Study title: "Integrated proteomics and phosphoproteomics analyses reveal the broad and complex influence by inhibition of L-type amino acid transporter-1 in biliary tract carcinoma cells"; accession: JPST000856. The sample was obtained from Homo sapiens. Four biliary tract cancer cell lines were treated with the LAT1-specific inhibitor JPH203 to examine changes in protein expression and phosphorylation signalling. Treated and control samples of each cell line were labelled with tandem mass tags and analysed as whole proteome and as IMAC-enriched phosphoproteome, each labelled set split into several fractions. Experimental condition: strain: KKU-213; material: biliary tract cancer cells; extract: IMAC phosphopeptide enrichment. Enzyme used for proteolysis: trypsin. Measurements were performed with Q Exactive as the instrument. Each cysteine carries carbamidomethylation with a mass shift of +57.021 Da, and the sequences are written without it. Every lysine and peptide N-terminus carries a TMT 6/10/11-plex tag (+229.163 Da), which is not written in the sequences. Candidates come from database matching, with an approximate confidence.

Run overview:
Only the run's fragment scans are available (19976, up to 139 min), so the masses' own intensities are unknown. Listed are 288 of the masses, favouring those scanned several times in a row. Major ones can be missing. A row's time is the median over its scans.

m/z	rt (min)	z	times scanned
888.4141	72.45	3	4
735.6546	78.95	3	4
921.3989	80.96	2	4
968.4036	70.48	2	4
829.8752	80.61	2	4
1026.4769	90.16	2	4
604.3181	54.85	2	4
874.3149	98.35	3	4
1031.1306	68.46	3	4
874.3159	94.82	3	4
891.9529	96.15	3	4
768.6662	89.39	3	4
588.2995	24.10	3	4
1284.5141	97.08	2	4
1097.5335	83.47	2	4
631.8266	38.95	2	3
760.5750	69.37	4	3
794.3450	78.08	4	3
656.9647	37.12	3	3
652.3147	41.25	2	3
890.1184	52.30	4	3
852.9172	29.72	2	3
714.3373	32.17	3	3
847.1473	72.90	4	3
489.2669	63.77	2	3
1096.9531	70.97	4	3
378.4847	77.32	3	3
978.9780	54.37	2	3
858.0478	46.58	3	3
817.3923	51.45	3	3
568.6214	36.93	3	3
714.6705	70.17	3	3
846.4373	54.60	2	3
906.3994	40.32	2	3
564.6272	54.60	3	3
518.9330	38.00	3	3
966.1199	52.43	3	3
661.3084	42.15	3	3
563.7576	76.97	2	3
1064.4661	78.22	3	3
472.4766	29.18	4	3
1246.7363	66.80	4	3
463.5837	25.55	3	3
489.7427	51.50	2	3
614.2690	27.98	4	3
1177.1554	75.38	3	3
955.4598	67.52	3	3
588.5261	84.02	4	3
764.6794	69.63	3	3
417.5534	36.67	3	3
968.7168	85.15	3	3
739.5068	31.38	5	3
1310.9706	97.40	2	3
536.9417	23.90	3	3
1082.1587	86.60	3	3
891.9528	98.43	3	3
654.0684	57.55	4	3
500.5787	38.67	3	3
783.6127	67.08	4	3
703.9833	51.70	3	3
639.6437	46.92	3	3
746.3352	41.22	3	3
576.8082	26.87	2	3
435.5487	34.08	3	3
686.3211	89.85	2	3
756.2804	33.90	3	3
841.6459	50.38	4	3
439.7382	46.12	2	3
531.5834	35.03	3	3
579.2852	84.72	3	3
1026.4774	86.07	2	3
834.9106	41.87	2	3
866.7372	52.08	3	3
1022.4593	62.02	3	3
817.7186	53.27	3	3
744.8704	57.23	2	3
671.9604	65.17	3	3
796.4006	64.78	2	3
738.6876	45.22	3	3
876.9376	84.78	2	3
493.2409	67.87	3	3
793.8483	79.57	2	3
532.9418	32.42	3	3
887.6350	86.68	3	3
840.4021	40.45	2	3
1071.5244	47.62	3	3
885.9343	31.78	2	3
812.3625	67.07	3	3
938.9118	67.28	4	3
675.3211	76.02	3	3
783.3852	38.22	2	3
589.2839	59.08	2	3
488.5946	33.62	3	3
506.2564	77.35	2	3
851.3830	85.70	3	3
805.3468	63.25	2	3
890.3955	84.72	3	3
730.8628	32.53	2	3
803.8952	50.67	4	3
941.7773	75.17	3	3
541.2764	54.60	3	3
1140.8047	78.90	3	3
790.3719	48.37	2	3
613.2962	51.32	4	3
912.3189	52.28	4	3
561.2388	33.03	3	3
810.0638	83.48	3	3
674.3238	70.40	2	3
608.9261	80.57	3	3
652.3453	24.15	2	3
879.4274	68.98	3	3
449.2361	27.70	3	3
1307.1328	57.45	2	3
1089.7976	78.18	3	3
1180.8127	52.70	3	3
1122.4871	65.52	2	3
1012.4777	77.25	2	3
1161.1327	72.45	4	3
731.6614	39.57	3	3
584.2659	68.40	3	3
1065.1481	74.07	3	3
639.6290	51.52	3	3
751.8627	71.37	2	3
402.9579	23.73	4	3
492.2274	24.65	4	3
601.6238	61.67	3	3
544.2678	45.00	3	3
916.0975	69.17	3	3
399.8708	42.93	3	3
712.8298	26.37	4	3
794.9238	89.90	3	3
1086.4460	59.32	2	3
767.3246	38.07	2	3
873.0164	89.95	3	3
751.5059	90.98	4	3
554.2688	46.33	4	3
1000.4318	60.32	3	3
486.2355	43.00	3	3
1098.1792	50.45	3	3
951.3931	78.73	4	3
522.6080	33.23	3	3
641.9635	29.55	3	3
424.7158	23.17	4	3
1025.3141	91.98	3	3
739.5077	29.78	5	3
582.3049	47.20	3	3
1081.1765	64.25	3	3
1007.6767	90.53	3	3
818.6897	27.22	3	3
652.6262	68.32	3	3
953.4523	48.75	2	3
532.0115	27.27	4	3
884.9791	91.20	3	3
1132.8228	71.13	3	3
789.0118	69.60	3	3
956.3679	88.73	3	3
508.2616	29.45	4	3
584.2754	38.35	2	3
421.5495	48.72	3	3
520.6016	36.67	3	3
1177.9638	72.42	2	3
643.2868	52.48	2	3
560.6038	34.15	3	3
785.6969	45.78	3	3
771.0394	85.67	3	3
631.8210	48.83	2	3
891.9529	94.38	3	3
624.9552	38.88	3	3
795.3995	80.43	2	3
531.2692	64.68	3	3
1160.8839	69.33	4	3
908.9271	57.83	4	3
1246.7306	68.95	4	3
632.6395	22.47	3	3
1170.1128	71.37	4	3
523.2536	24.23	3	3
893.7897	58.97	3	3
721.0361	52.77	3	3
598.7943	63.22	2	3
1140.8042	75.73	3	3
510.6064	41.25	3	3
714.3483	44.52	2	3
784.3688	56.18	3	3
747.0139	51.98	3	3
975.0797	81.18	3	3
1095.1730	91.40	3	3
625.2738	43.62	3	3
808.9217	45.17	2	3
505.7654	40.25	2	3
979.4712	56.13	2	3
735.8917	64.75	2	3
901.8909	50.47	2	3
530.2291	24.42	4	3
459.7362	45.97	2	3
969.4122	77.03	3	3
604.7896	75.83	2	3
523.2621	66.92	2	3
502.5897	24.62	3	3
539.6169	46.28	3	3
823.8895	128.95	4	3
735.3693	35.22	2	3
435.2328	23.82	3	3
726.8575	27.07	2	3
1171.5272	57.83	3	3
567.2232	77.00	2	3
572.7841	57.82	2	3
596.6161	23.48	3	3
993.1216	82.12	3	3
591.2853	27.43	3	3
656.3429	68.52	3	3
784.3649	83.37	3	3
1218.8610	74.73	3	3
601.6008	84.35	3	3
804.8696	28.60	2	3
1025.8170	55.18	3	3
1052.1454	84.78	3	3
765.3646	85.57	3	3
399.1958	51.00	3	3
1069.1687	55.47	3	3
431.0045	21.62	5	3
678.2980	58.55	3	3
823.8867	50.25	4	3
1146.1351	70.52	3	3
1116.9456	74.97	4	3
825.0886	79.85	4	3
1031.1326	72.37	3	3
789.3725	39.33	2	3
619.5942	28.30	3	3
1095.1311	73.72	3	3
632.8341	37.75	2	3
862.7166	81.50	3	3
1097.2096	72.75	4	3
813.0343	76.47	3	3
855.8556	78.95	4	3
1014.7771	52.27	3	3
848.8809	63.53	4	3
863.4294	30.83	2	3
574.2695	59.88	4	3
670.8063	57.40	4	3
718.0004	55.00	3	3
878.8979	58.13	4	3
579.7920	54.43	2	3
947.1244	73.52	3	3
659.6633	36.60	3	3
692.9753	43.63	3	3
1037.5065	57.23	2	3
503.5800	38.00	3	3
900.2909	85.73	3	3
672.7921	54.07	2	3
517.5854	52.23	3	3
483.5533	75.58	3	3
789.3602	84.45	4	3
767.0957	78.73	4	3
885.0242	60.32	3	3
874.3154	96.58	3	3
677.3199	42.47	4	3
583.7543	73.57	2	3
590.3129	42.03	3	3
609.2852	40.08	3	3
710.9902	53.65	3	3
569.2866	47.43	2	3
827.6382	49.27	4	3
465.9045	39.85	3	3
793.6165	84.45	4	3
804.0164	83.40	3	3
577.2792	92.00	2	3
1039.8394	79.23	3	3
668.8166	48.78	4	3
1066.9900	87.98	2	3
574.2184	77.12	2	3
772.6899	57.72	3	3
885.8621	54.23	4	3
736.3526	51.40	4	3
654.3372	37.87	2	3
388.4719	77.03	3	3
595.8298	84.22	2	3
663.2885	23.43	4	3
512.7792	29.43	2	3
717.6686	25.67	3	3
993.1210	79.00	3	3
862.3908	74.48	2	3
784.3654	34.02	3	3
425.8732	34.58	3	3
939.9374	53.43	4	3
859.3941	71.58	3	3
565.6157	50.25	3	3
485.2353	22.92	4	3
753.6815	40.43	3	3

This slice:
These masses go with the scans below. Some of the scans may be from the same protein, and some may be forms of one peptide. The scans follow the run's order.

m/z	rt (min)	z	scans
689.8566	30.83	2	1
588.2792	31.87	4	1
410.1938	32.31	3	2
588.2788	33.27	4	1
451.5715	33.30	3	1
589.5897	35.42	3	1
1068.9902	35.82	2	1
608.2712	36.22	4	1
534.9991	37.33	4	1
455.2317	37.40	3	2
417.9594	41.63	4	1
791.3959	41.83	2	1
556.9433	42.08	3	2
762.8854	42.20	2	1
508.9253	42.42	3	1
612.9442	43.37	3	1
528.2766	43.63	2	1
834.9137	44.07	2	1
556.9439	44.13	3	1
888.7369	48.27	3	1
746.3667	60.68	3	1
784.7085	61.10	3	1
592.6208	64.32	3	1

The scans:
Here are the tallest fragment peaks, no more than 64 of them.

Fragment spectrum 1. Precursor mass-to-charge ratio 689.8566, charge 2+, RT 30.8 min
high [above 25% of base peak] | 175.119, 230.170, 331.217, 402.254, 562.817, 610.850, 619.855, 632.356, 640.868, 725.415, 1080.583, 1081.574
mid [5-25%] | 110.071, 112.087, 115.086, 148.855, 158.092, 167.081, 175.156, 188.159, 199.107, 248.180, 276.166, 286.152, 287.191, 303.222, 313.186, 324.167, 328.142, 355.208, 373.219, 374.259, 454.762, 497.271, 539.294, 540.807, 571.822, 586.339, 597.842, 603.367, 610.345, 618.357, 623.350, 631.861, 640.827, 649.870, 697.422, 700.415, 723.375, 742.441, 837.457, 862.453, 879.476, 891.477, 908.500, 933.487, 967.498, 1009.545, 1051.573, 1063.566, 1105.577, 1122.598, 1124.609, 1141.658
Rank 1: TAPSRPS(ph)PTR (prob. 99%)
Source protein: Nuclear receptor coactivator 5 (NCOA5, Q9HCD5)
Marked peaks:
112.09: imm R-NH3
158.09: y1-NH3
175.12: y1
230.17: tag ion
276.17: y2
303.22: a1
331.22: b1
355.21: y3-H2O
373.22: y3
374.26: a2
402.25: b2
454.76: b7-H3PO4^2+
539.29: y5-H3PO4
586.34: b4
640.87: prec-H3PO4^2+
725.42: b5-NH3
742.44: b5
879.48: y8-H3PO4

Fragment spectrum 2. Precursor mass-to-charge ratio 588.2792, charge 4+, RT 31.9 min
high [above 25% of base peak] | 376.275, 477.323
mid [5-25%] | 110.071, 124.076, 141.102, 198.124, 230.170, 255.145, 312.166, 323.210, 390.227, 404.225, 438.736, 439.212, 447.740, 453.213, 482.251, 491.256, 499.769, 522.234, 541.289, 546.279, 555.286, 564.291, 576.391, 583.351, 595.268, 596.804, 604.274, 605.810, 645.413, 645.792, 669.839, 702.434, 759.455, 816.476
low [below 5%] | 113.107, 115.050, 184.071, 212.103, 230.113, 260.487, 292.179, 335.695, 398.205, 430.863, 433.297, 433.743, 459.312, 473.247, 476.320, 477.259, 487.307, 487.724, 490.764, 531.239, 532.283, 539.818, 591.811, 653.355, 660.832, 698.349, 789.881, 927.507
Rank 1: GRAS(ph)SHSSQTQGGGS(ph)VTK (prob. 95%)
Source protein: Prelamin-A/C (LMNA, P02545)
Marked peaks:
110.07: imm H
115.05: GG internal
212.10: QT-H2O internal
230.11: QT internal
230.17: tag ion
292.18: b4-H3PO4^2+
323.21: y4-H3PO4^2+
335.70: b5-H3PO4^2+
376.28: y1
404.23: b6-H3PO4^2+
447.74: b7-H3PO4^2+
453.21: b6^2+
459.31: y2-H2O
477.32: y2
487.72: b7-H2O^2+
491.26: b8-H3PO4^2+
531.24: b8-H2O^2+
555.29: b9-H3PO4^2+
576.39: y3
583.35: b4-H3PO4
595.27: b9-H2O^2+
604.27: b9^2+
605.81: b10-H3PO4^2+
645.41: y4-H3PO4
645.79: b10-H2O^2+
669.84: b11-H3PO4^2+
698.35: b12-H3PO4^2+
702.43: y5-H3PO4
759.46: y6-H3PO4
816.48: y7-H3PO4

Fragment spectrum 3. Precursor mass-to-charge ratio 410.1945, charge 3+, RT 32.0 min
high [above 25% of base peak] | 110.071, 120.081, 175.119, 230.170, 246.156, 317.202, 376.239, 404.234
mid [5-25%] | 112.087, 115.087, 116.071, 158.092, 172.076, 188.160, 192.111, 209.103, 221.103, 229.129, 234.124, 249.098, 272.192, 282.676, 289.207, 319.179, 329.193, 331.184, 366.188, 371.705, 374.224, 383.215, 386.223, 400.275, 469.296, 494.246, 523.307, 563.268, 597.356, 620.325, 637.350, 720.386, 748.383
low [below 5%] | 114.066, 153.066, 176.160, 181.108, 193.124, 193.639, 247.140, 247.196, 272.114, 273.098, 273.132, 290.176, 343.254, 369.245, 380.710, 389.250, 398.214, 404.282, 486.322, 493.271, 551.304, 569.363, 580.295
Rank 1: SSFS(ph)QHAR (prob. 99%)
Source protein: Prelamin-A/C (LMNA, P02545)
Marked peaks:
110.07: imm H
112.09: imm R-NH3
120.08: imm F
158.09: y1-NH3
175.12: y1
181.11: HA-CO internal
192.11: y3^2+
209.10: HA internal
229.13: y2-NH3
230.17: tag ion
246.16: y2
289.21: a1
317.20: b1
366.19: y3-NH3
376.24: a2
383.22: y3
386.22: b2-H2O
404.23: b2
494.25: y4-NH3
523.31: a3
551.30: b3
580.30: y5-H3PO4
620.33: b4-H3PO4
748.38: b5-H3PO4

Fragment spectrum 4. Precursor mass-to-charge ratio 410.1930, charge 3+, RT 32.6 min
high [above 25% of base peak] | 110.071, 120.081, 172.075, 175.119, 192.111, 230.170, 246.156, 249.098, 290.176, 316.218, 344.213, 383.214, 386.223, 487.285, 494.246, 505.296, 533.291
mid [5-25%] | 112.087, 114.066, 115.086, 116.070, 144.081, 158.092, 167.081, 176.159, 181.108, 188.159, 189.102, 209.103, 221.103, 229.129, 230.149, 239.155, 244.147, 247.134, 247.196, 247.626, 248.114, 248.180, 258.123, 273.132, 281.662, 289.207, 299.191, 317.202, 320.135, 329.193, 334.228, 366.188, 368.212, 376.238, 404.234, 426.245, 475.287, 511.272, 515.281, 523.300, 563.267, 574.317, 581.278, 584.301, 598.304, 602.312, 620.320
The same precursor as scan 3. A modification may sit on another residue here, which would move the fragments between the two sites. The peaks in common include scan 3's b1, y1, y2, y3 and y3^2+.
Rank 1: SS(ph)FSQHAR (prob. 90%); or S(ph)SFSQHAR (prob. 5%)
Source protein: Prelamin-A/C (LMNA, P02545)
Marked peaks, taking the likeliest candidate:
110.07: imm H
112.09: imm R-NH3
120.08: imm F
158.09: y1-NH3
175.12: y1
181.11: HA-CO internal
192.11: y3^2+
209.10: HA internal
229.13: y2-NH3
230.17: tag ion
246.16: y2
247.63: y4-NH3^2+
289.21: a1
317.20: b1
366.19: y3-NH3
383.21: y3
386.22: b2-H3PO4
494.25: y4-NH3
511.27: y4
533.29: b3-H3PO4
581.28: y5-NH3
598.30: y5
620.32: b4-H3PO4

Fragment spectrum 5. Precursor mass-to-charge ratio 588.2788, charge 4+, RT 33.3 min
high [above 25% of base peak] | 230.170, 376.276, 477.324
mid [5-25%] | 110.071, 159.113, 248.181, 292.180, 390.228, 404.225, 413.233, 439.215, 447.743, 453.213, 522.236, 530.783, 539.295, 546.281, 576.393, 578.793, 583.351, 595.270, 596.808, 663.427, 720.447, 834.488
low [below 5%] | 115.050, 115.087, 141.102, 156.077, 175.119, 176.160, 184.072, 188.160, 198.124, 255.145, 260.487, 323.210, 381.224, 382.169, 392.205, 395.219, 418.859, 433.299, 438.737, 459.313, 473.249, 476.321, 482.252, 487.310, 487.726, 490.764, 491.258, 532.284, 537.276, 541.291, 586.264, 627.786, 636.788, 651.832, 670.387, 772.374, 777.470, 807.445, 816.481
Rank 1: GRAS(ph)SHS(ph)SQTQGGGSVTK (prob. 40%); or GRAS(ph)SHSS(ph)QTQGGGSVTK (prob. 35%); or GRAS(ph)SHSSQT(ph)QGGGSVTK (prob. 15%)
Source protein: Prelamin-A/C (LMNA, P02545)
Marked peaks, taking the likeliest candidate:
110.07: imm H
115.05: GG internal
230.17: tag ion
292.18: b4-H3PO4^2+
323.21: y4-H2O^2+
376.28: y1
404.23: b6-H3PO4^2+
453.21: b6^2+
459.31: y2-H2O
477.32: y2
487.73: b7-H3PO4^2+
576.39: y3
583.35: b4-H3PO4
595.27: b9-H3PO4^2+
663.43: y4
670.39: b5-H3PO4
720.45: y5
777.47: y6
807.45: b6-H3PO4
816.48: y7-H2O
834.49: y7

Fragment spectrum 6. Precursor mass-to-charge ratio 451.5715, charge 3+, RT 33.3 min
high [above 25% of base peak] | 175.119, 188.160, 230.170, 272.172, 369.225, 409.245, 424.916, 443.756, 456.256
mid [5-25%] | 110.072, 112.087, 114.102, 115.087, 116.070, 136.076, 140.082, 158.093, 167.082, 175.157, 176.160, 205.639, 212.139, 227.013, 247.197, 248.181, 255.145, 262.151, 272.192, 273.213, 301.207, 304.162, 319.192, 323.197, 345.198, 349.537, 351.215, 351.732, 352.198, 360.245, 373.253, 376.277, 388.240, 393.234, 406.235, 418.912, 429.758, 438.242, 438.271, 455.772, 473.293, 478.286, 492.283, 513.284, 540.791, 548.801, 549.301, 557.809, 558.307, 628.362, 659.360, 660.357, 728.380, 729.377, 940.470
Rank 1: DKDS(ph)PPR (prob. 99%)
Source protein: Ankyrin repeat domain-containing protein 11 (ANKRD11, Q6UB99)
Marked peaks:
112.09: imm R-NH3
158.09: y1-NH3
175.12: y1
230.17: tag ion
255.15: y2-NH3
272.17: y2
345.20: b1
351.22: y3-H2O
351.73: b2^2+
352.20: y3-NH3
369.23: y3
409.25: b3^2+
418.91: prec-H3PO4^3+
438.24: y4-H3PO4
443.76: b4-H3PO4^2+
455.77: y6-H3PO4^2+
492.28: b5-H3PO4^2+

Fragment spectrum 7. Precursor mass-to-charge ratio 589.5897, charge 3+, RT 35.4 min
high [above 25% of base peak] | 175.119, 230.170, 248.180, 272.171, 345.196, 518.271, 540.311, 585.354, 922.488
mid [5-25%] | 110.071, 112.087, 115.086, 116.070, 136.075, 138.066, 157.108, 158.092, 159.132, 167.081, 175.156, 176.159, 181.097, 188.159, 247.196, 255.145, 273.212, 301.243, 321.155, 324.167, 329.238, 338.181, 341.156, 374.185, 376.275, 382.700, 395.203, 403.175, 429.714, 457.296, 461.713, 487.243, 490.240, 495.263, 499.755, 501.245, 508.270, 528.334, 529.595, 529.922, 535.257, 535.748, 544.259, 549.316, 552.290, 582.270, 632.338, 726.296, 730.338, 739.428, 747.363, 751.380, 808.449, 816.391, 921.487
Rank 1: DMRDS(ph)RDPM(ox)YR (prob. 99%)
Source protein: Nuclear receptor coactivator 5 (NCOA5, Q9HCD5)
Marked peaks:
112.09: imm R-NH3
136.08: imm Y
157.11: y1-H2O
158.09: y1-NH3
175.12: y1
230.17: tag ion
321.16: y2-NH3
338.18: y2
345.20: b1
374.19: b4^2+
403.18: MRD internal
461.71: y7-H3PO4^2+
518.27: y4-CH4SO
544.26: b7-H3PO4^2+
582.27: y4
632.34: b3
730.34: b4-NH3
747.36: b4
816.39: b5-H3PO4

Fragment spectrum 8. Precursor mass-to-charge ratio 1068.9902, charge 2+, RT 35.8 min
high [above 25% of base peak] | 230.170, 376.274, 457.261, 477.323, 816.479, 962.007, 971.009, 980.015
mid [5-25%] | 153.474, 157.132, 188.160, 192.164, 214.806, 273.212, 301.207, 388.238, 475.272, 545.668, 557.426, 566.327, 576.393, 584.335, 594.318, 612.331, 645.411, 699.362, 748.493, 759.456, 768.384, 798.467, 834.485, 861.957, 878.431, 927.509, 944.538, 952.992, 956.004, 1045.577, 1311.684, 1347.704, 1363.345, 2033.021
Relative to scan 2, the neutral mass is about 213.12 Da lighter. Shared peaks include scan 2's y1, y2 and y3.
Rank 1: ASSHSS(ph)QTQGGGS(ph)VTK (prob. 95%)
Source protein: Prelamin-A/C (LMNA, P02545)
Marked peaks:
230.17: tag ion
273.21: a1
301.21: b1
376.27: y1
388.24: b2
457.26: b3-H2O
475.27: b3
477.32: y2
576.39: y3
584.34: a4
594.32: b4-H2O
612.33: b4
645.41: y4-H3PO4
699.36: b5
759.46: y6-H3PO4
768.38: b6-H3PO4
816.48: y7-H3PO4
944.54: y8-H3PO4
1045.58: y9-H3PO4

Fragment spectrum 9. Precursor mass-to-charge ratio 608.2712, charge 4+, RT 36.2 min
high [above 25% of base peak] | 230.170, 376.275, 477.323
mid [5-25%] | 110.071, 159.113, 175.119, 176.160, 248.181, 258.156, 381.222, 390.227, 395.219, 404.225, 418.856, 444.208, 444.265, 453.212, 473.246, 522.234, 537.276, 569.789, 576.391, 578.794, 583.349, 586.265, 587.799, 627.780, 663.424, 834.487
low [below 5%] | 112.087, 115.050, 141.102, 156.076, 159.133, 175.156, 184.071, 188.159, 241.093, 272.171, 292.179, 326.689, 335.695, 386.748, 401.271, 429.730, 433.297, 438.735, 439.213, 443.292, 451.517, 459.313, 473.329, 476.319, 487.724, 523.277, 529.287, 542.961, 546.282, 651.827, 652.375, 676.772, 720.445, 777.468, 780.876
Against scan 2, the neutral mass is about 79.97 Da heavier. Recurring here: scan 2's b6^2+, y1, y2 and y3.
Rank 1: GRAS(ph)SHS(ph)S(ph)QTQGGGSVTK (prob. 55%); or GRAS(ph)SHS(ph)SQT(ph)QGGGSVTK (prob. 30%); or GRAS(ph)SHSS(ph)QT(ph)QGGGSVTK (prob. 5%)
Source protein: Prelamin-A/C (LMNA, P02545)
Marked peaks, taking the likeliest candidate:
110.07: imm H
112.09: imm R-NH3
115.05: GG internal
230.17: tag ion
292.18: b4-H3PO4^2+
335.70: b5-H3PO4^2+
376.28: y1
404.23: b6-H3PO4^2+
443.29: b2
444.21: b6-H2O^2+
453.21: b6^2+
459.31: y2-H2O
477.32: y2
487.72: b7-H3PO4^2+
576.39: y3
583.35: b4-H3PO4
663.42: y4
720.45: y5
777.47: y6
834.49: y7

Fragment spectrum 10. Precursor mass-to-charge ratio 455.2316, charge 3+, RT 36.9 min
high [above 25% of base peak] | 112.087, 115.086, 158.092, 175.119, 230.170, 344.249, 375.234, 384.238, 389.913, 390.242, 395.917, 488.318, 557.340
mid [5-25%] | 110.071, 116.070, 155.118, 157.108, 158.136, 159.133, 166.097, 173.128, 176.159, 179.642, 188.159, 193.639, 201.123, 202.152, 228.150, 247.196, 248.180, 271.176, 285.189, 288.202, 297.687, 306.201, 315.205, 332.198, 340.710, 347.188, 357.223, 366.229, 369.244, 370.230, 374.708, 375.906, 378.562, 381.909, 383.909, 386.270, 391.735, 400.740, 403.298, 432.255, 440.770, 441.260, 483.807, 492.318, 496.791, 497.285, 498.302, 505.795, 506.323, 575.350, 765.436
Rank 1: RS(ph)RS(ph)ISLR (prob. 75%); or RS(ph)RSIS(ph)LR (prob. 20%)
Source protein: Serine/arginine-rich splicing factor 7 (SRSF7, Q16629)
Marked peaks, taking the likeliest candidate:
112.09: imm R-NH3
157.11: y1-H2O
158.09: y1-NH3
175.12: y1
193.64: b1^2+
228.15: b2-H3PO4^2+
230.17: tag ion
271.18: y2-NH3
288.20: y2
306.20: b3-H3PO4^2+
357.22: y3-H2O
375.23: y3
386.27: b1
488.32: y4
557.34: y5-H3PO4

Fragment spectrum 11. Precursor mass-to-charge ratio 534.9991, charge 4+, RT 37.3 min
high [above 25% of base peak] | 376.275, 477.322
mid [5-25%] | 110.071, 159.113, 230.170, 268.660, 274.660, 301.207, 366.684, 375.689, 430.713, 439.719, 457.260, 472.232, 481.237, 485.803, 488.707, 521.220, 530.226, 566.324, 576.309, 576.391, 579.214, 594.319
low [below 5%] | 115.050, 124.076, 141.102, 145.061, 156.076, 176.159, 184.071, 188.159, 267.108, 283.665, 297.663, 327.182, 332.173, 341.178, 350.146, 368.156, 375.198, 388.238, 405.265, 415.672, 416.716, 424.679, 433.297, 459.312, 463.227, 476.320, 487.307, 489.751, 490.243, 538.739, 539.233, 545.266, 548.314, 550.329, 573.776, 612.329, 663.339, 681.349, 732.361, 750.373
The same neutral mass as scan 8, at another charge, but 2 min later. A modification may sit on another residue here, which would move the fragments between the two sites. Recurring here: that scan's b1, b2, y1, y2 and y3.
Rank 1: ASS(ph)HSS(ph)QTQGGGSVTK (prob. 65%); or ASSHS(ph)S(ph)QTQGGGSVTK (prob. 25%)
Source protein: Prelamin-A/C (LMNA, P02545)
Marked peaks, taking the likeliest candidate:
110.07: imm H
115.05: GG internal
145.06: GS internal
230.17: tag ion
297.66: b4-H3PO4^2+
301.21: b1
341.18: b5-H3PO4^2+
376.28: y1
388.24: b2
424.68: b6-H3PO4^2+
457.26: b3-H3PO4
459.31: y2-H2O
477.32: y2
488.71: b7-H3PO4^2+
539.23: b8-H3PO4^2+
576.39: y3
579.21: b8-H2O^2+
594.32: b4-H3PO4
681.35: b5-H3PO4

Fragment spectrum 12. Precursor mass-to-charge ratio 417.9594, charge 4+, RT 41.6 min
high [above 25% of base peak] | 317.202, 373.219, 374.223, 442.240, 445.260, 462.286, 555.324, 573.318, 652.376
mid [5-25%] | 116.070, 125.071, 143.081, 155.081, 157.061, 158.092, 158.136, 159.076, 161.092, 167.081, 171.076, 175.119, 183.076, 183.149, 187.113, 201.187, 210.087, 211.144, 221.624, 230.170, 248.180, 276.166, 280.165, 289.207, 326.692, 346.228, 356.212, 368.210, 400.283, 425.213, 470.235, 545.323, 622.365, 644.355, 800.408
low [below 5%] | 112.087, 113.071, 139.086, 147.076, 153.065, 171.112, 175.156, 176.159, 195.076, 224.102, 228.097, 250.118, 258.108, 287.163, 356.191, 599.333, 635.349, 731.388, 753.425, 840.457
Rank 1: SGAQASSTPLS(ph)PTR (prob. 99%)
Source protein: Prelamin-A/C (LMNA, P02545)
Marked peaks:
112.09: imm R-NH3
158.09: y1-NH3
159.08: AS internal
175.12: y1
183.15: PL-CO internal
187.11: y3^2+
211.14: PL internal
221.62: y4-H3PO4^2+
230.17: tag ion
276.17: y2
289.21: a1
317.20: b1
326.69: y6-H3PO4^2+
346.23: a2
356.19: y3-NH3
356.21: b2-H2O
373.22: y3
374.22: b2
442.24: y4-H3PO4
445.26: b3
545.32: a4
555.32: y5-H3PO4
573.32: b4
644.36: b5
652.38: y6-H3PO4
731.39: b6
753.43: y7-H3PO4
800.41: b7-H2O
840.46: y8-H3PO4

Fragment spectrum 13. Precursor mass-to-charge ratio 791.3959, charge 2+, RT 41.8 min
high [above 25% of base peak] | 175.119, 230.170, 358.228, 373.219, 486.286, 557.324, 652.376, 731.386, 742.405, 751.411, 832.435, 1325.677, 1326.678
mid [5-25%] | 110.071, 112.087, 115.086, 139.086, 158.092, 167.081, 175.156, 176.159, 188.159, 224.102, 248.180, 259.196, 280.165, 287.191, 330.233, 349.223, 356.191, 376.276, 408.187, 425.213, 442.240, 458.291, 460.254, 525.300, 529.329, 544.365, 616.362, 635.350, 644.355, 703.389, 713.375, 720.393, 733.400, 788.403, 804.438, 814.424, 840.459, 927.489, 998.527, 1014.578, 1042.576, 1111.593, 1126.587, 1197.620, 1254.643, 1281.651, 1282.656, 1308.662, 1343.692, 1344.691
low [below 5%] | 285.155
Relative to scan 12, the neutral mass is about 87.03 Da lighter. Recurring here: that scan's y1 and y3. Moved by the same mass: that scan's b2 to 287.19 (b1 here), b3 to 358.23 (b2 here), b4 to 486.29 (b3 here), b5 to 557.32 (b4 here), b6 to 644.36 (b5 here).
Rank 1: GAQASSTPLS(ph)PTR (prob. 99%)
Source protein: Prelamin-A/C (LMNA, P02545)
Marked peaks:
112.09: imm R-NH3
158.09: y1-NH3
175.12: y1
230.17: tag ion
259.20: a1
287.19: b1
330.23: a2
356.19: y3-NH3
358.23: b2
373.22: y3
442.24: y4-H3PO4
458.29: a3
486.29: b3
529.33: a4
557.32: b4
616.36: a5
644.36: b5
652.38: y6-H3PO4
703.39: a6
713.38: b6-H2O
731.39: b6
742.41: prec-H3PO4^2+
804.44: a7
814.42: b7-H2O
832.44: b7
840.46: y8-H3PO4
927.49: y9-H3PO4
998.53: y10-H3PO4
1014.58: a9
1042.58: b9
1111.59: b10-H3PO4
1126.59: y11-H3PO4
1197.62: y12-H3PO4

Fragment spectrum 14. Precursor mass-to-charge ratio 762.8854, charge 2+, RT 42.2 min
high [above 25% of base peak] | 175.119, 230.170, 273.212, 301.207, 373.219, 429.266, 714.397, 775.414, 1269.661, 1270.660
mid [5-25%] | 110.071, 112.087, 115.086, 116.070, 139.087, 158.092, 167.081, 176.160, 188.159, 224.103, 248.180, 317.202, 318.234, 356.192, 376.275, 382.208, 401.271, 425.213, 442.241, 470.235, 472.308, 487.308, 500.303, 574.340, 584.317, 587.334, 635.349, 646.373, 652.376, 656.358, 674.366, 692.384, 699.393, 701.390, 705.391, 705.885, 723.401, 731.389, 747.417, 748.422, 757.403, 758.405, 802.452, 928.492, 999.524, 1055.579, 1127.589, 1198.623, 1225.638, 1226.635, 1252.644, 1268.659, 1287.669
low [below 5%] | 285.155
Against scan 13, the neutral mass is about 57.02 Da lighter. Recurring here: scan 13's y1 and y3. Moved by the same mass: that scan's b2 to 301.21 (b1 here), b3 to 429.27 (b2 here), b4 to 500.30 (b3 here), b5 to 587.33 (b4 here), b6 to 674.37 (b5 here).
Rank 1: AQASSTPLS(ph)PTR (prob. 99%)
Source protein: Prelamin-A/C (LMNA, P02545)
Marked peaks:
112.09: imm R-NH3
158.09: y1-NH3
175.12: y1
230.17: tag ion
273.21: a1
301.21: b1
356.19: y3-NH3
373.22: y3
401.27: a2
429.27: b2
442.24: y4-H3PO4
472.31: a3
500.30: b3
587.33: b4
646.37: a5
652.38: y6-H3PO4
656.36: b5-H2O
674.37: b5
747.42: a6
757.40: b6-H2O
775.41: b6

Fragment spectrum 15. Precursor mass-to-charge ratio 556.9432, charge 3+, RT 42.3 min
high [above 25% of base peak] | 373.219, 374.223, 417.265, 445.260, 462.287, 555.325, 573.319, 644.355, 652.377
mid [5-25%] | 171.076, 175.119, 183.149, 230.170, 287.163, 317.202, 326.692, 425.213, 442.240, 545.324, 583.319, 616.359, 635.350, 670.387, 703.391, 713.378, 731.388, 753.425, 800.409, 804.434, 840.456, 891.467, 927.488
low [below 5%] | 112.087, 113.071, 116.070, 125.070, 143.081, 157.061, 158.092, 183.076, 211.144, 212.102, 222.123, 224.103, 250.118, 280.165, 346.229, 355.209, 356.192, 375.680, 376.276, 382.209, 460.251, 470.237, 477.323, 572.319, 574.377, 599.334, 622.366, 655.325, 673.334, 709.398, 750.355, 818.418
The same neutral mass as scan 12, at another charge. Shared peaks include that scan's b1, b2, b3, b4, b5, b6, y1 and y3.
Rank 1: SGAQASSTPLS(ph)PTR (prob. 99%)
Source protein: Prelamin-A/C (LMNA, P02545)
Marked peaks:
112.09: imm R-NH3
158.09: y1-NH3
175.12: y1
183.15: PL-CO internal
211.14: PL internal
230.17: tag ion
317.20: b1
326.69: y6-H3PO4^2+
346.23: a2
355.21: y3-H2O
356.19: y3-NH3
373.22: y3
374.22: b2
375.68: y6^2+
417.27: a3
442.24: y4-H3PO4
445.26: b3
545.32: a4
555.33: y5-H3PO4
573.32: b4
616.36: a5
644.36: b5
652.38: y6-H3PO4
703.39: a6
713.38: b6-H2O
731.39: b6
750.36: y6
753.43: y7-H3PO4
800.41: b7-H2O
818.42: b7
840.46: y8-H3PO4
927.49: y9-H3PO4

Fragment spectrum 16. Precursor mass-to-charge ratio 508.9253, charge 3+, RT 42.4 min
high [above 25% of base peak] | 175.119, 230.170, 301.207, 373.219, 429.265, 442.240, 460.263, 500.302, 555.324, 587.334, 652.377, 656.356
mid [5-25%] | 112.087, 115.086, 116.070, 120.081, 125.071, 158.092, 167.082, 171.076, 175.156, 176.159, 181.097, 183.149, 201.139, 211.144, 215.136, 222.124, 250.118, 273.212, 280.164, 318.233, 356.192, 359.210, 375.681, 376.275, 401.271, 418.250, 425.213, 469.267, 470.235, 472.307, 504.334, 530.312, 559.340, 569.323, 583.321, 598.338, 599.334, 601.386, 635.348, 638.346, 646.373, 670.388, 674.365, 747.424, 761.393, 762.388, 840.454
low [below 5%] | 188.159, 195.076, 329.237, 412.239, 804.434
Same neutral mass as scan 14, at another charge and at about the same time. Recurring here: that scan's b1, b2, b3, b4, b5, y1 and y3.
Rank 1: AQASSTPLS(ph)PTR (prob. 99%)
Source protein: Prelamin-A/C (LMNA, P02545)
Marked peaks:
112.09: imm R-NH3
158.09: y1-NH3
175.12: y1
183.15: PL-CO internal
211.14: PL internal
230.17: tag ion
273.21: a1
301.21: b1
356.19: y3-NH3
373.22: y3
375.68: y6^2+
401.27: a2
412.24: b2-NH3
429.27: b2
442.24: y4-H3PO4
472.31: a3
500.30: b3
555.32: y5-H3PO4
559.34: a4
569.32: b4-H2O
587.33: b4
646.37: a5
652.38: y6-H3PO4
656.36: b5-H2O
674.37: b5
840.45: y8-H3PO4

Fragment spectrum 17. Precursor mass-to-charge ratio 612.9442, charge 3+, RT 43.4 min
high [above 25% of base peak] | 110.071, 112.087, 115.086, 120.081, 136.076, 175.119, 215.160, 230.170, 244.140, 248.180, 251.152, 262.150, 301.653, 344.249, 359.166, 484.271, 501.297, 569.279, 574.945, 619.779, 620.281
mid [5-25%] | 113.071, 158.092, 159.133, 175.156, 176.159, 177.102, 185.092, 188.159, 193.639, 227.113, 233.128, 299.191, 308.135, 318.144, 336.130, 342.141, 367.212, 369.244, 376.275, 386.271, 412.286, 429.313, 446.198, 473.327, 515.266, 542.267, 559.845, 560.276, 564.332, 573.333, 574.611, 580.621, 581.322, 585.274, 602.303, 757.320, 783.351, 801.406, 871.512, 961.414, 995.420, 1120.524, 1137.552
Rank 1: RDPYGFGDSRDS(ph)R (prob. 50%); or RDPYGFGDS(ph)RDSR (prob. 50%)
Source protein: Nuclear receptor coactivator 5 (NCOA5, Q9HCD5)
Marked peaks, taking the likeliest candidate:
112.09: imm R-NH3
120.08: imm F
136.08: imm Y
158.09: y1-NH3
175.12: y1
193.64: b1^2+
230.17: tag ion
244.14: y2-H3PO4
251.15: b2^2+
301.65: y5-H3PO4^2+
318.14: PYG internal
359.17: y3-H3PO4
386.27: b1
484.27: b2-NH3
501.30: b2
515.27: y4-H3PO4
560.28: b8-H2O^2+
569.28: b8^2+
581.32: b3-NH3
602.30: y5-H3PO4
619.78: y11-H3PO4^2+
620.28: y11-H3PO4^2+ 13C
801.41: b5-NH3
1120.52: b8-NH3
1137.55: b8

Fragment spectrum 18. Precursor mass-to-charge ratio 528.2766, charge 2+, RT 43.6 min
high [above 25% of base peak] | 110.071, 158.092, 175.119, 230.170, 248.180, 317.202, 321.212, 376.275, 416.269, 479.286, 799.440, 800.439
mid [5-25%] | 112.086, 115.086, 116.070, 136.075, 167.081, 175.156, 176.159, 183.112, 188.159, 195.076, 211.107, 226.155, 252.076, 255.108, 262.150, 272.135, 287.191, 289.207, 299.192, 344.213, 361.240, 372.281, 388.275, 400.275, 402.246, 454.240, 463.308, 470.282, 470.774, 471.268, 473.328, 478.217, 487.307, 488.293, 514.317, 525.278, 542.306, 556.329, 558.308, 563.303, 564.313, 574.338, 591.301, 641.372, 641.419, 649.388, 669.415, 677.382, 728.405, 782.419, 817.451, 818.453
Rank 1: SVAS(ph)LNR (prob. 99%)
Source protein: Tyrosine-protein phosphatase non-receptor type 13 (PTPN13, Q12923)
Marked peaks:
112.09: imm R-NH3
158.09: y1-NH3
175.12: y1
230.17: tag ion
272.14: y2-NH3
289.21: a1
317.20: b1
388.28: a2
402.25: y3
416.27: b2
471.27: y4-H3PO4
479.29: prec-H3PO4^2+
487.31: b3
542.31: y5-H3PO4
556.33: b4-H3PO4
641.37: y6-H3PO4
669.42: b5-H3PO4

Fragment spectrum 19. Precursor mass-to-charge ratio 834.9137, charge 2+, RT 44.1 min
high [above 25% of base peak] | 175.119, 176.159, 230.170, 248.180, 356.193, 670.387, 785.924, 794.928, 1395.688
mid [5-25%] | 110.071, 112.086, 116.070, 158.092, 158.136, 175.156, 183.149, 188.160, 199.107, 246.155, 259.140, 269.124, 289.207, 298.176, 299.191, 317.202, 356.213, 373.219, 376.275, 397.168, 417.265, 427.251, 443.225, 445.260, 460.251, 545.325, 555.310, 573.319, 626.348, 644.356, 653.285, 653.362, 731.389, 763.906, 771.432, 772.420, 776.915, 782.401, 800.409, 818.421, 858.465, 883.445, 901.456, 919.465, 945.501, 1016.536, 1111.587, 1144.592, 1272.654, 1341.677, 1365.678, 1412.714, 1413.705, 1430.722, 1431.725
Rank 1: S(ph)GAQASSTPLSPTR (prob. 99%)
Source protein: Prelamin-A/C (LMNA, P02545)
Marked peaks:
112.09: imm R-NH3
158.09: y1-NH3
175.12: y1
230.17: tag ion
259.14: y2-NH3
298.18: PLS internal
356.19: y3-NH3
356.21: b2-H3PO4
373.22: y3
397.17: b1
427.25: b3-H3PO4
443.23: y4-NH3
460.25: y4
555.31: b4-H3PO4
626.35: b5-H3PO4
653.29: b4
653.36: y6-NH3
670.39: y6
771.43: y7
785.92: prec-H3PO4^2+
800.41: b7-H3PO4
858.47: y8
901.46: b8-H3PO4
945.50: y9
1016.54: y10
1111.59: b10-H3PO4
1144.59: y11
1272.65: y13

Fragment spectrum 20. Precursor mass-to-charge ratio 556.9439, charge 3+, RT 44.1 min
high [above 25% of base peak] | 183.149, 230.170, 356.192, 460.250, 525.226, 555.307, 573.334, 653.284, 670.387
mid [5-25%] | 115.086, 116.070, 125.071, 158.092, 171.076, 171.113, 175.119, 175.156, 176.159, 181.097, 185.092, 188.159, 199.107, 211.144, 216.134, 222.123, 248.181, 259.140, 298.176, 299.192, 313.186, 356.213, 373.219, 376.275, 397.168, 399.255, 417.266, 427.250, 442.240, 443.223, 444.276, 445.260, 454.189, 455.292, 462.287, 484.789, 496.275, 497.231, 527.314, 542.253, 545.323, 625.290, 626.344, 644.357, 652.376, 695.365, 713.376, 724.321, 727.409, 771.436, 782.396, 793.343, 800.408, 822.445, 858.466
Same neutral mass as scan 19, at another charge and at about the same time. Recurring here: scan 19's b1, b4, y1, y3, y4, y6, y7 and y8.
Rank 1: S(ph)GAQASSTPLSPTR (prob. 99%)
Source protein: Prelamin-A/C (LMNA, P02545)
Marked peaks:
158.09: y1-NH3
171.11: TP-CO internal
175.12: y1
181.10: TP-H2O internal
183.15: PL-CO internal
185.09: SP internal
199.11: TP internal
211.14: PL internal
230.17: tag ion
259.14: y2-NH3
298.18: PLS internal
356.19: y3-NH3
356.21: b2-H3PO4
373.22: y3
397.17: b1
427.25: b3-H3PO4
442.24: y4-H2O
443.22: y4-NH3
454.19: b2
460.25: y4
496.28: PLSPT internal
497.23: a3
525.23: b3
555.31: b4-H3PO4
573.33: y5
625.29: a4
626.34: b5-H3PO4
652.38: y6-H2O
653.28: b4
670.39: y6
713.38: b6-H3PO4
724.32: b5
771.44: y7
793.34: b6-H2O
800.41: b7-H3PO4
858.47: y8

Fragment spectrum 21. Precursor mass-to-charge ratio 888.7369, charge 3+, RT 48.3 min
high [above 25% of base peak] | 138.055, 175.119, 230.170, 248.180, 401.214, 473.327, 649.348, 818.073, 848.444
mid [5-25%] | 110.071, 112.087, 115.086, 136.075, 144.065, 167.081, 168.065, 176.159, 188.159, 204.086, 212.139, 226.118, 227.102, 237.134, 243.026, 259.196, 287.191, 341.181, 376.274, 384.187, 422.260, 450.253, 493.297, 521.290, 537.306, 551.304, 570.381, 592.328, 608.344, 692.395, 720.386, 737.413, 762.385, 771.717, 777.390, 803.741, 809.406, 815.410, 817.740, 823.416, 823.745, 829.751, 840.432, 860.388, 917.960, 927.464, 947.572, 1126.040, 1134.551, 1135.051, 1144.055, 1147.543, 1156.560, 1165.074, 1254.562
Rank 1: GYAAGAQPRPS(ph)ANRENFS(ph)PER (prob. 99%)
Source protein: E3 ubiquitin-protein ligase RBBP6 (RBBP6, Q7Z6E9)
Marked peaks:
112.09: imm R-NH3
136.08: imm Y
175.12: y1
230.17: tag ion
259.20: a1
287.19: b1
384.19: y3-NH3
401.21: y3
422.26: a2
450.25: b2
493.30: a3
521.29: b3
551.30: b9^2+
592.33: b4
649.35: b5
692.40: a6
720.39: b6
848.44: b7
860.39: y7-H3PO4

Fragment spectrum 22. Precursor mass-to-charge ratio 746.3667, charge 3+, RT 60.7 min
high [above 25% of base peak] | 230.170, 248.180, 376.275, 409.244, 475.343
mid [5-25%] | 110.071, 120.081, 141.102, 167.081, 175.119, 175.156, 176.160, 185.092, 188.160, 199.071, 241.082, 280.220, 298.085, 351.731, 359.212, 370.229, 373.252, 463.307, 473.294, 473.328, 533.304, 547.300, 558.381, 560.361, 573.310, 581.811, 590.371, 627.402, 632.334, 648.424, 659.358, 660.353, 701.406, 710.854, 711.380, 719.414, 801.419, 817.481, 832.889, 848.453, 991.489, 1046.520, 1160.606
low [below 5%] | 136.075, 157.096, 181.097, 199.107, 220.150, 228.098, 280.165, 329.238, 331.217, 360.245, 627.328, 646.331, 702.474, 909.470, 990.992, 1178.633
Rank 1: KDDFES(ph)EEEDVK (prob. 99%)
Source protein: E3 ubiquitin-protein ligase RBBP6 (RBBP6, Q7Z6E9)
Marked peaks:
120.08: imm F
230.17: tag ion
351.73: b2^2+
376.28: y1
409.24: b3^2+
475.34: y2
547.30: b5^2+
581.81: b6-H3PO4^2+
590.37: y3
646.33: b7-H3PO4^2+
701.41: y4-H2O
710.85: b8-H3PO4^2+
719.41: y4
817.48: b3
832.89: b10-H3PO4^2+
848.45: y5
1046.52: y7-H3PO4

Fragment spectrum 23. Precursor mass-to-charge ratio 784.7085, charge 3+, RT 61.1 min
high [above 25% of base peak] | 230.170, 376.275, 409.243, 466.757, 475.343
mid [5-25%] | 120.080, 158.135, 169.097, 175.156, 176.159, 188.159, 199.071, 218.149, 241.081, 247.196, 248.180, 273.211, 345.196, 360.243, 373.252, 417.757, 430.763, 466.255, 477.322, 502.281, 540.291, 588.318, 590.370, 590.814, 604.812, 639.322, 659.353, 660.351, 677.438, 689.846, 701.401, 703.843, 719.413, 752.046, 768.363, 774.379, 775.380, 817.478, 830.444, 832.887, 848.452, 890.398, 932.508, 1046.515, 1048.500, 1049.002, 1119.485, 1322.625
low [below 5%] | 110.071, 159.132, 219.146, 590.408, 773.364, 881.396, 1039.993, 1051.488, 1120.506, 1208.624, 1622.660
Relative to scan 22, the neutral mass is about 115.03 Da heavier. Shared peaks include scan 22's y1, y2, y3, y4 and y5. Moved by the same mass, divided by the ion's charge: scan 22's b2^2+ to 409.24 (b3^2+ here), b3 to 932.51 (b4 here), b3^2+ to 466.76 (b4^2+ here), b5^2+ to 604.81 (b6^2+ here).
Rank 1: DKDDFES(ph)EEEDVK (prob. 99%)
Source protein: E3 ubiquitin-protein ligase RBBP6 (RBBP6, Q7Z6E9)
Marked peaks:
120.08: imm F
230.17: tag ion
345.20: b1
376.28: y1
409.24: b3^2+
466.76: b4^2+
475.34: y2
540.29: b5^2+
588.32: KDD internal
590.37: y3
604.81: b6^2+
639.32: b7-H3PO4^2+
701.40: y4-H2O
703.84: b8-H3PO4^2+
719.41: y4
752.05: prec-H3PO4^3+
768.36: b9-H3PO4^2+
817.48: b3
830.44: y5-H2O
832.89: b10-H3PO4^2+
848.45: y5
890.40: b11-H3PO4^2+
932.51: b4
1046.52: y7-H3PO4
1208.62: b6
1322.63: y9-H3PO4

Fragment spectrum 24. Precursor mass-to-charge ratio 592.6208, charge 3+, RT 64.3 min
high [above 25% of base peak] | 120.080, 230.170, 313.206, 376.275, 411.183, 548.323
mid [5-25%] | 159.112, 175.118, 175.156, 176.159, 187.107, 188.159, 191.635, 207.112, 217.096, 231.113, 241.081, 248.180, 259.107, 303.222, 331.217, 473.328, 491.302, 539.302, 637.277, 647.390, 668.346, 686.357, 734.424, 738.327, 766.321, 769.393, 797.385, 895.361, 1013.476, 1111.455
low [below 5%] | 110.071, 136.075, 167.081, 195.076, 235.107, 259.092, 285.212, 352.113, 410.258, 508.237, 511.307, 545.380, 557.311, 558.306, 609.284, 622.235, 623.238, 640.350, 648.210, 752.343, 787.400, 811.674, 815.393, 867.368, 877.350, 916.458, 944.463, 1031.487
Rank 1: T(ph)PEEEFSVGDK (prob. 99%)
Source protein: Ankyrin repeat domain-containing protein 11 (ANKRD11, Q6UB99)
Marked peaks:
120.08: imm F
159.11: SV-CO internal
187.11: SV internal
207.11: FS-CO internal
217.10: FS-H2O internal
230.17: tag ion
235.11: FS internal
241.08: EE-H2O internal
259.09: EE internal
376.28: y1
410.26: b2-H3PO4
411.18: b1
491.30: y2
508.24: b2
539.30: b3-H3PO4
548.32: y3
609.28: a3
637.28: b3
647.39: y4
668.35: b4-H3PO4
734.42: y5
738.33: a4
766.32: b4
797.39: b5-H3PO4
867.37: a5
877.35: b5-H2O
895.36: b5
1031.49: b7-H3PO4
1111.46: b7-H2O

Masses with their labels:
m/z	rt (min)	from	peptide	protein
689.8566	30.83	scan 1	TAPSRPS(ph)PTR	NCOA5
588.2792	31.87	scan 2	GRAS(ph)SHSSQTQGGGS(ph)VTK	LMNA
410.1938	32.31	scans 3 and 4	SSFS(ph)QHAR	LMNA
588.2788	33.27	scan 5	GRAS(ph)SHS(ph)SQTQGGGSVTK (site uncertain)	LMNA
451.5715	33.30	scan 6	DKDS(ph)PPR	ANKRD11
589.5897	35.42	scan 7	DMRDS(ph)RDPM(ox)YR	NCOA5
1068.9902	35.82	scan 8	ASSHSS(ph)QTQGGGS(ph)VTK	LMNA
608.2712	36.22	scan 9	GRAS(ph)SHS(ph)S(ph)QTQGGGSVTK (site uncertain)	LMNA
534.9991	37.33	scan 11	ASS(ph)HSS(ph)QTQGGGSVTK (site uncertain)	LMNA
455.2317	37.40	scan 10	RS(ph)RS(ph)ISLR (site uncertain)	SRSF7
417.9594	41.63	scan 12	SGAQASSTPLS(ph)PTR	LMNA
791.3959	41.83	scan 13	GAQASSTPLS(ph)PTR	LMNA
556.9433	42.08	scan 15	SGAQASSTPLS(ph)PTR	LMNA
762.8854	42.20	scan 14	AQASSTPLS(ph)PTR	LMNA
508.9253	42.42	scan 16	AQASSTPLS(ph)PTR	LMNA
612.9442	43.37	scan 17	RDPYGFGDSRDS(ph)R (site uncertain)	NCOA5
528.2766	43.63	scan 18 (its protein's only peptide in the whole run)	SVAS(ph)LNR	PTPN13 (rests on one peptide)
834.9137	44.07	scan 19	S(ph)GAQASSTPLSPTR	LMNA
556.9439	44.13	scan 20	S(ph)GAQASSTPLSPTR	LMNA
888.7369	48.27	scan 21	GYAAGAQPRPS(ph)ANRENFS(ph)PER	RBBP6
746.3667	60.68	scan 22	KDDFES(ph)EEEDVK	RBBP6
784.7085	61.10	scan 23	DKDDFES(ph)EEEDVK	RBBP6
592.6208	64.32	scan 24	T(ph)PEEEFSVGDK	ANKRD11

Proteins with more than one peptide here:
- Scans 1, 7 and 17: 3 peptides of Nuclear receptor coactivator 5 (NCOA5, Q9HCD5). These scans cover residues 3-25 and 112-122 of its 579 residues.
- Scans 2, 3, 4, 5, 8, 9, 11, 12, 13, 14, 15, 16, 19 and 20: 6 peptides of Prelamin-A/C (LMNA, P02545). These scans cover residues 12-25, 400-417 and 428-435 of its 664 residues.
- Scans 6 and 24: 2 peptides of Ankyrin repeat domain-containing protein 11 (ANKRD11, Q6UB99). These scans cover residues 1506-1512 and 1798-1808 of its 2663 residues.
- Scans 21, 22 and 23: 3 peptides of E3 ubiquitin-protein ligase RBBP6 (RBBP6, Q7Z6E9). These scans cover residues 844-864 and 1322-1334 of its 1792 residues.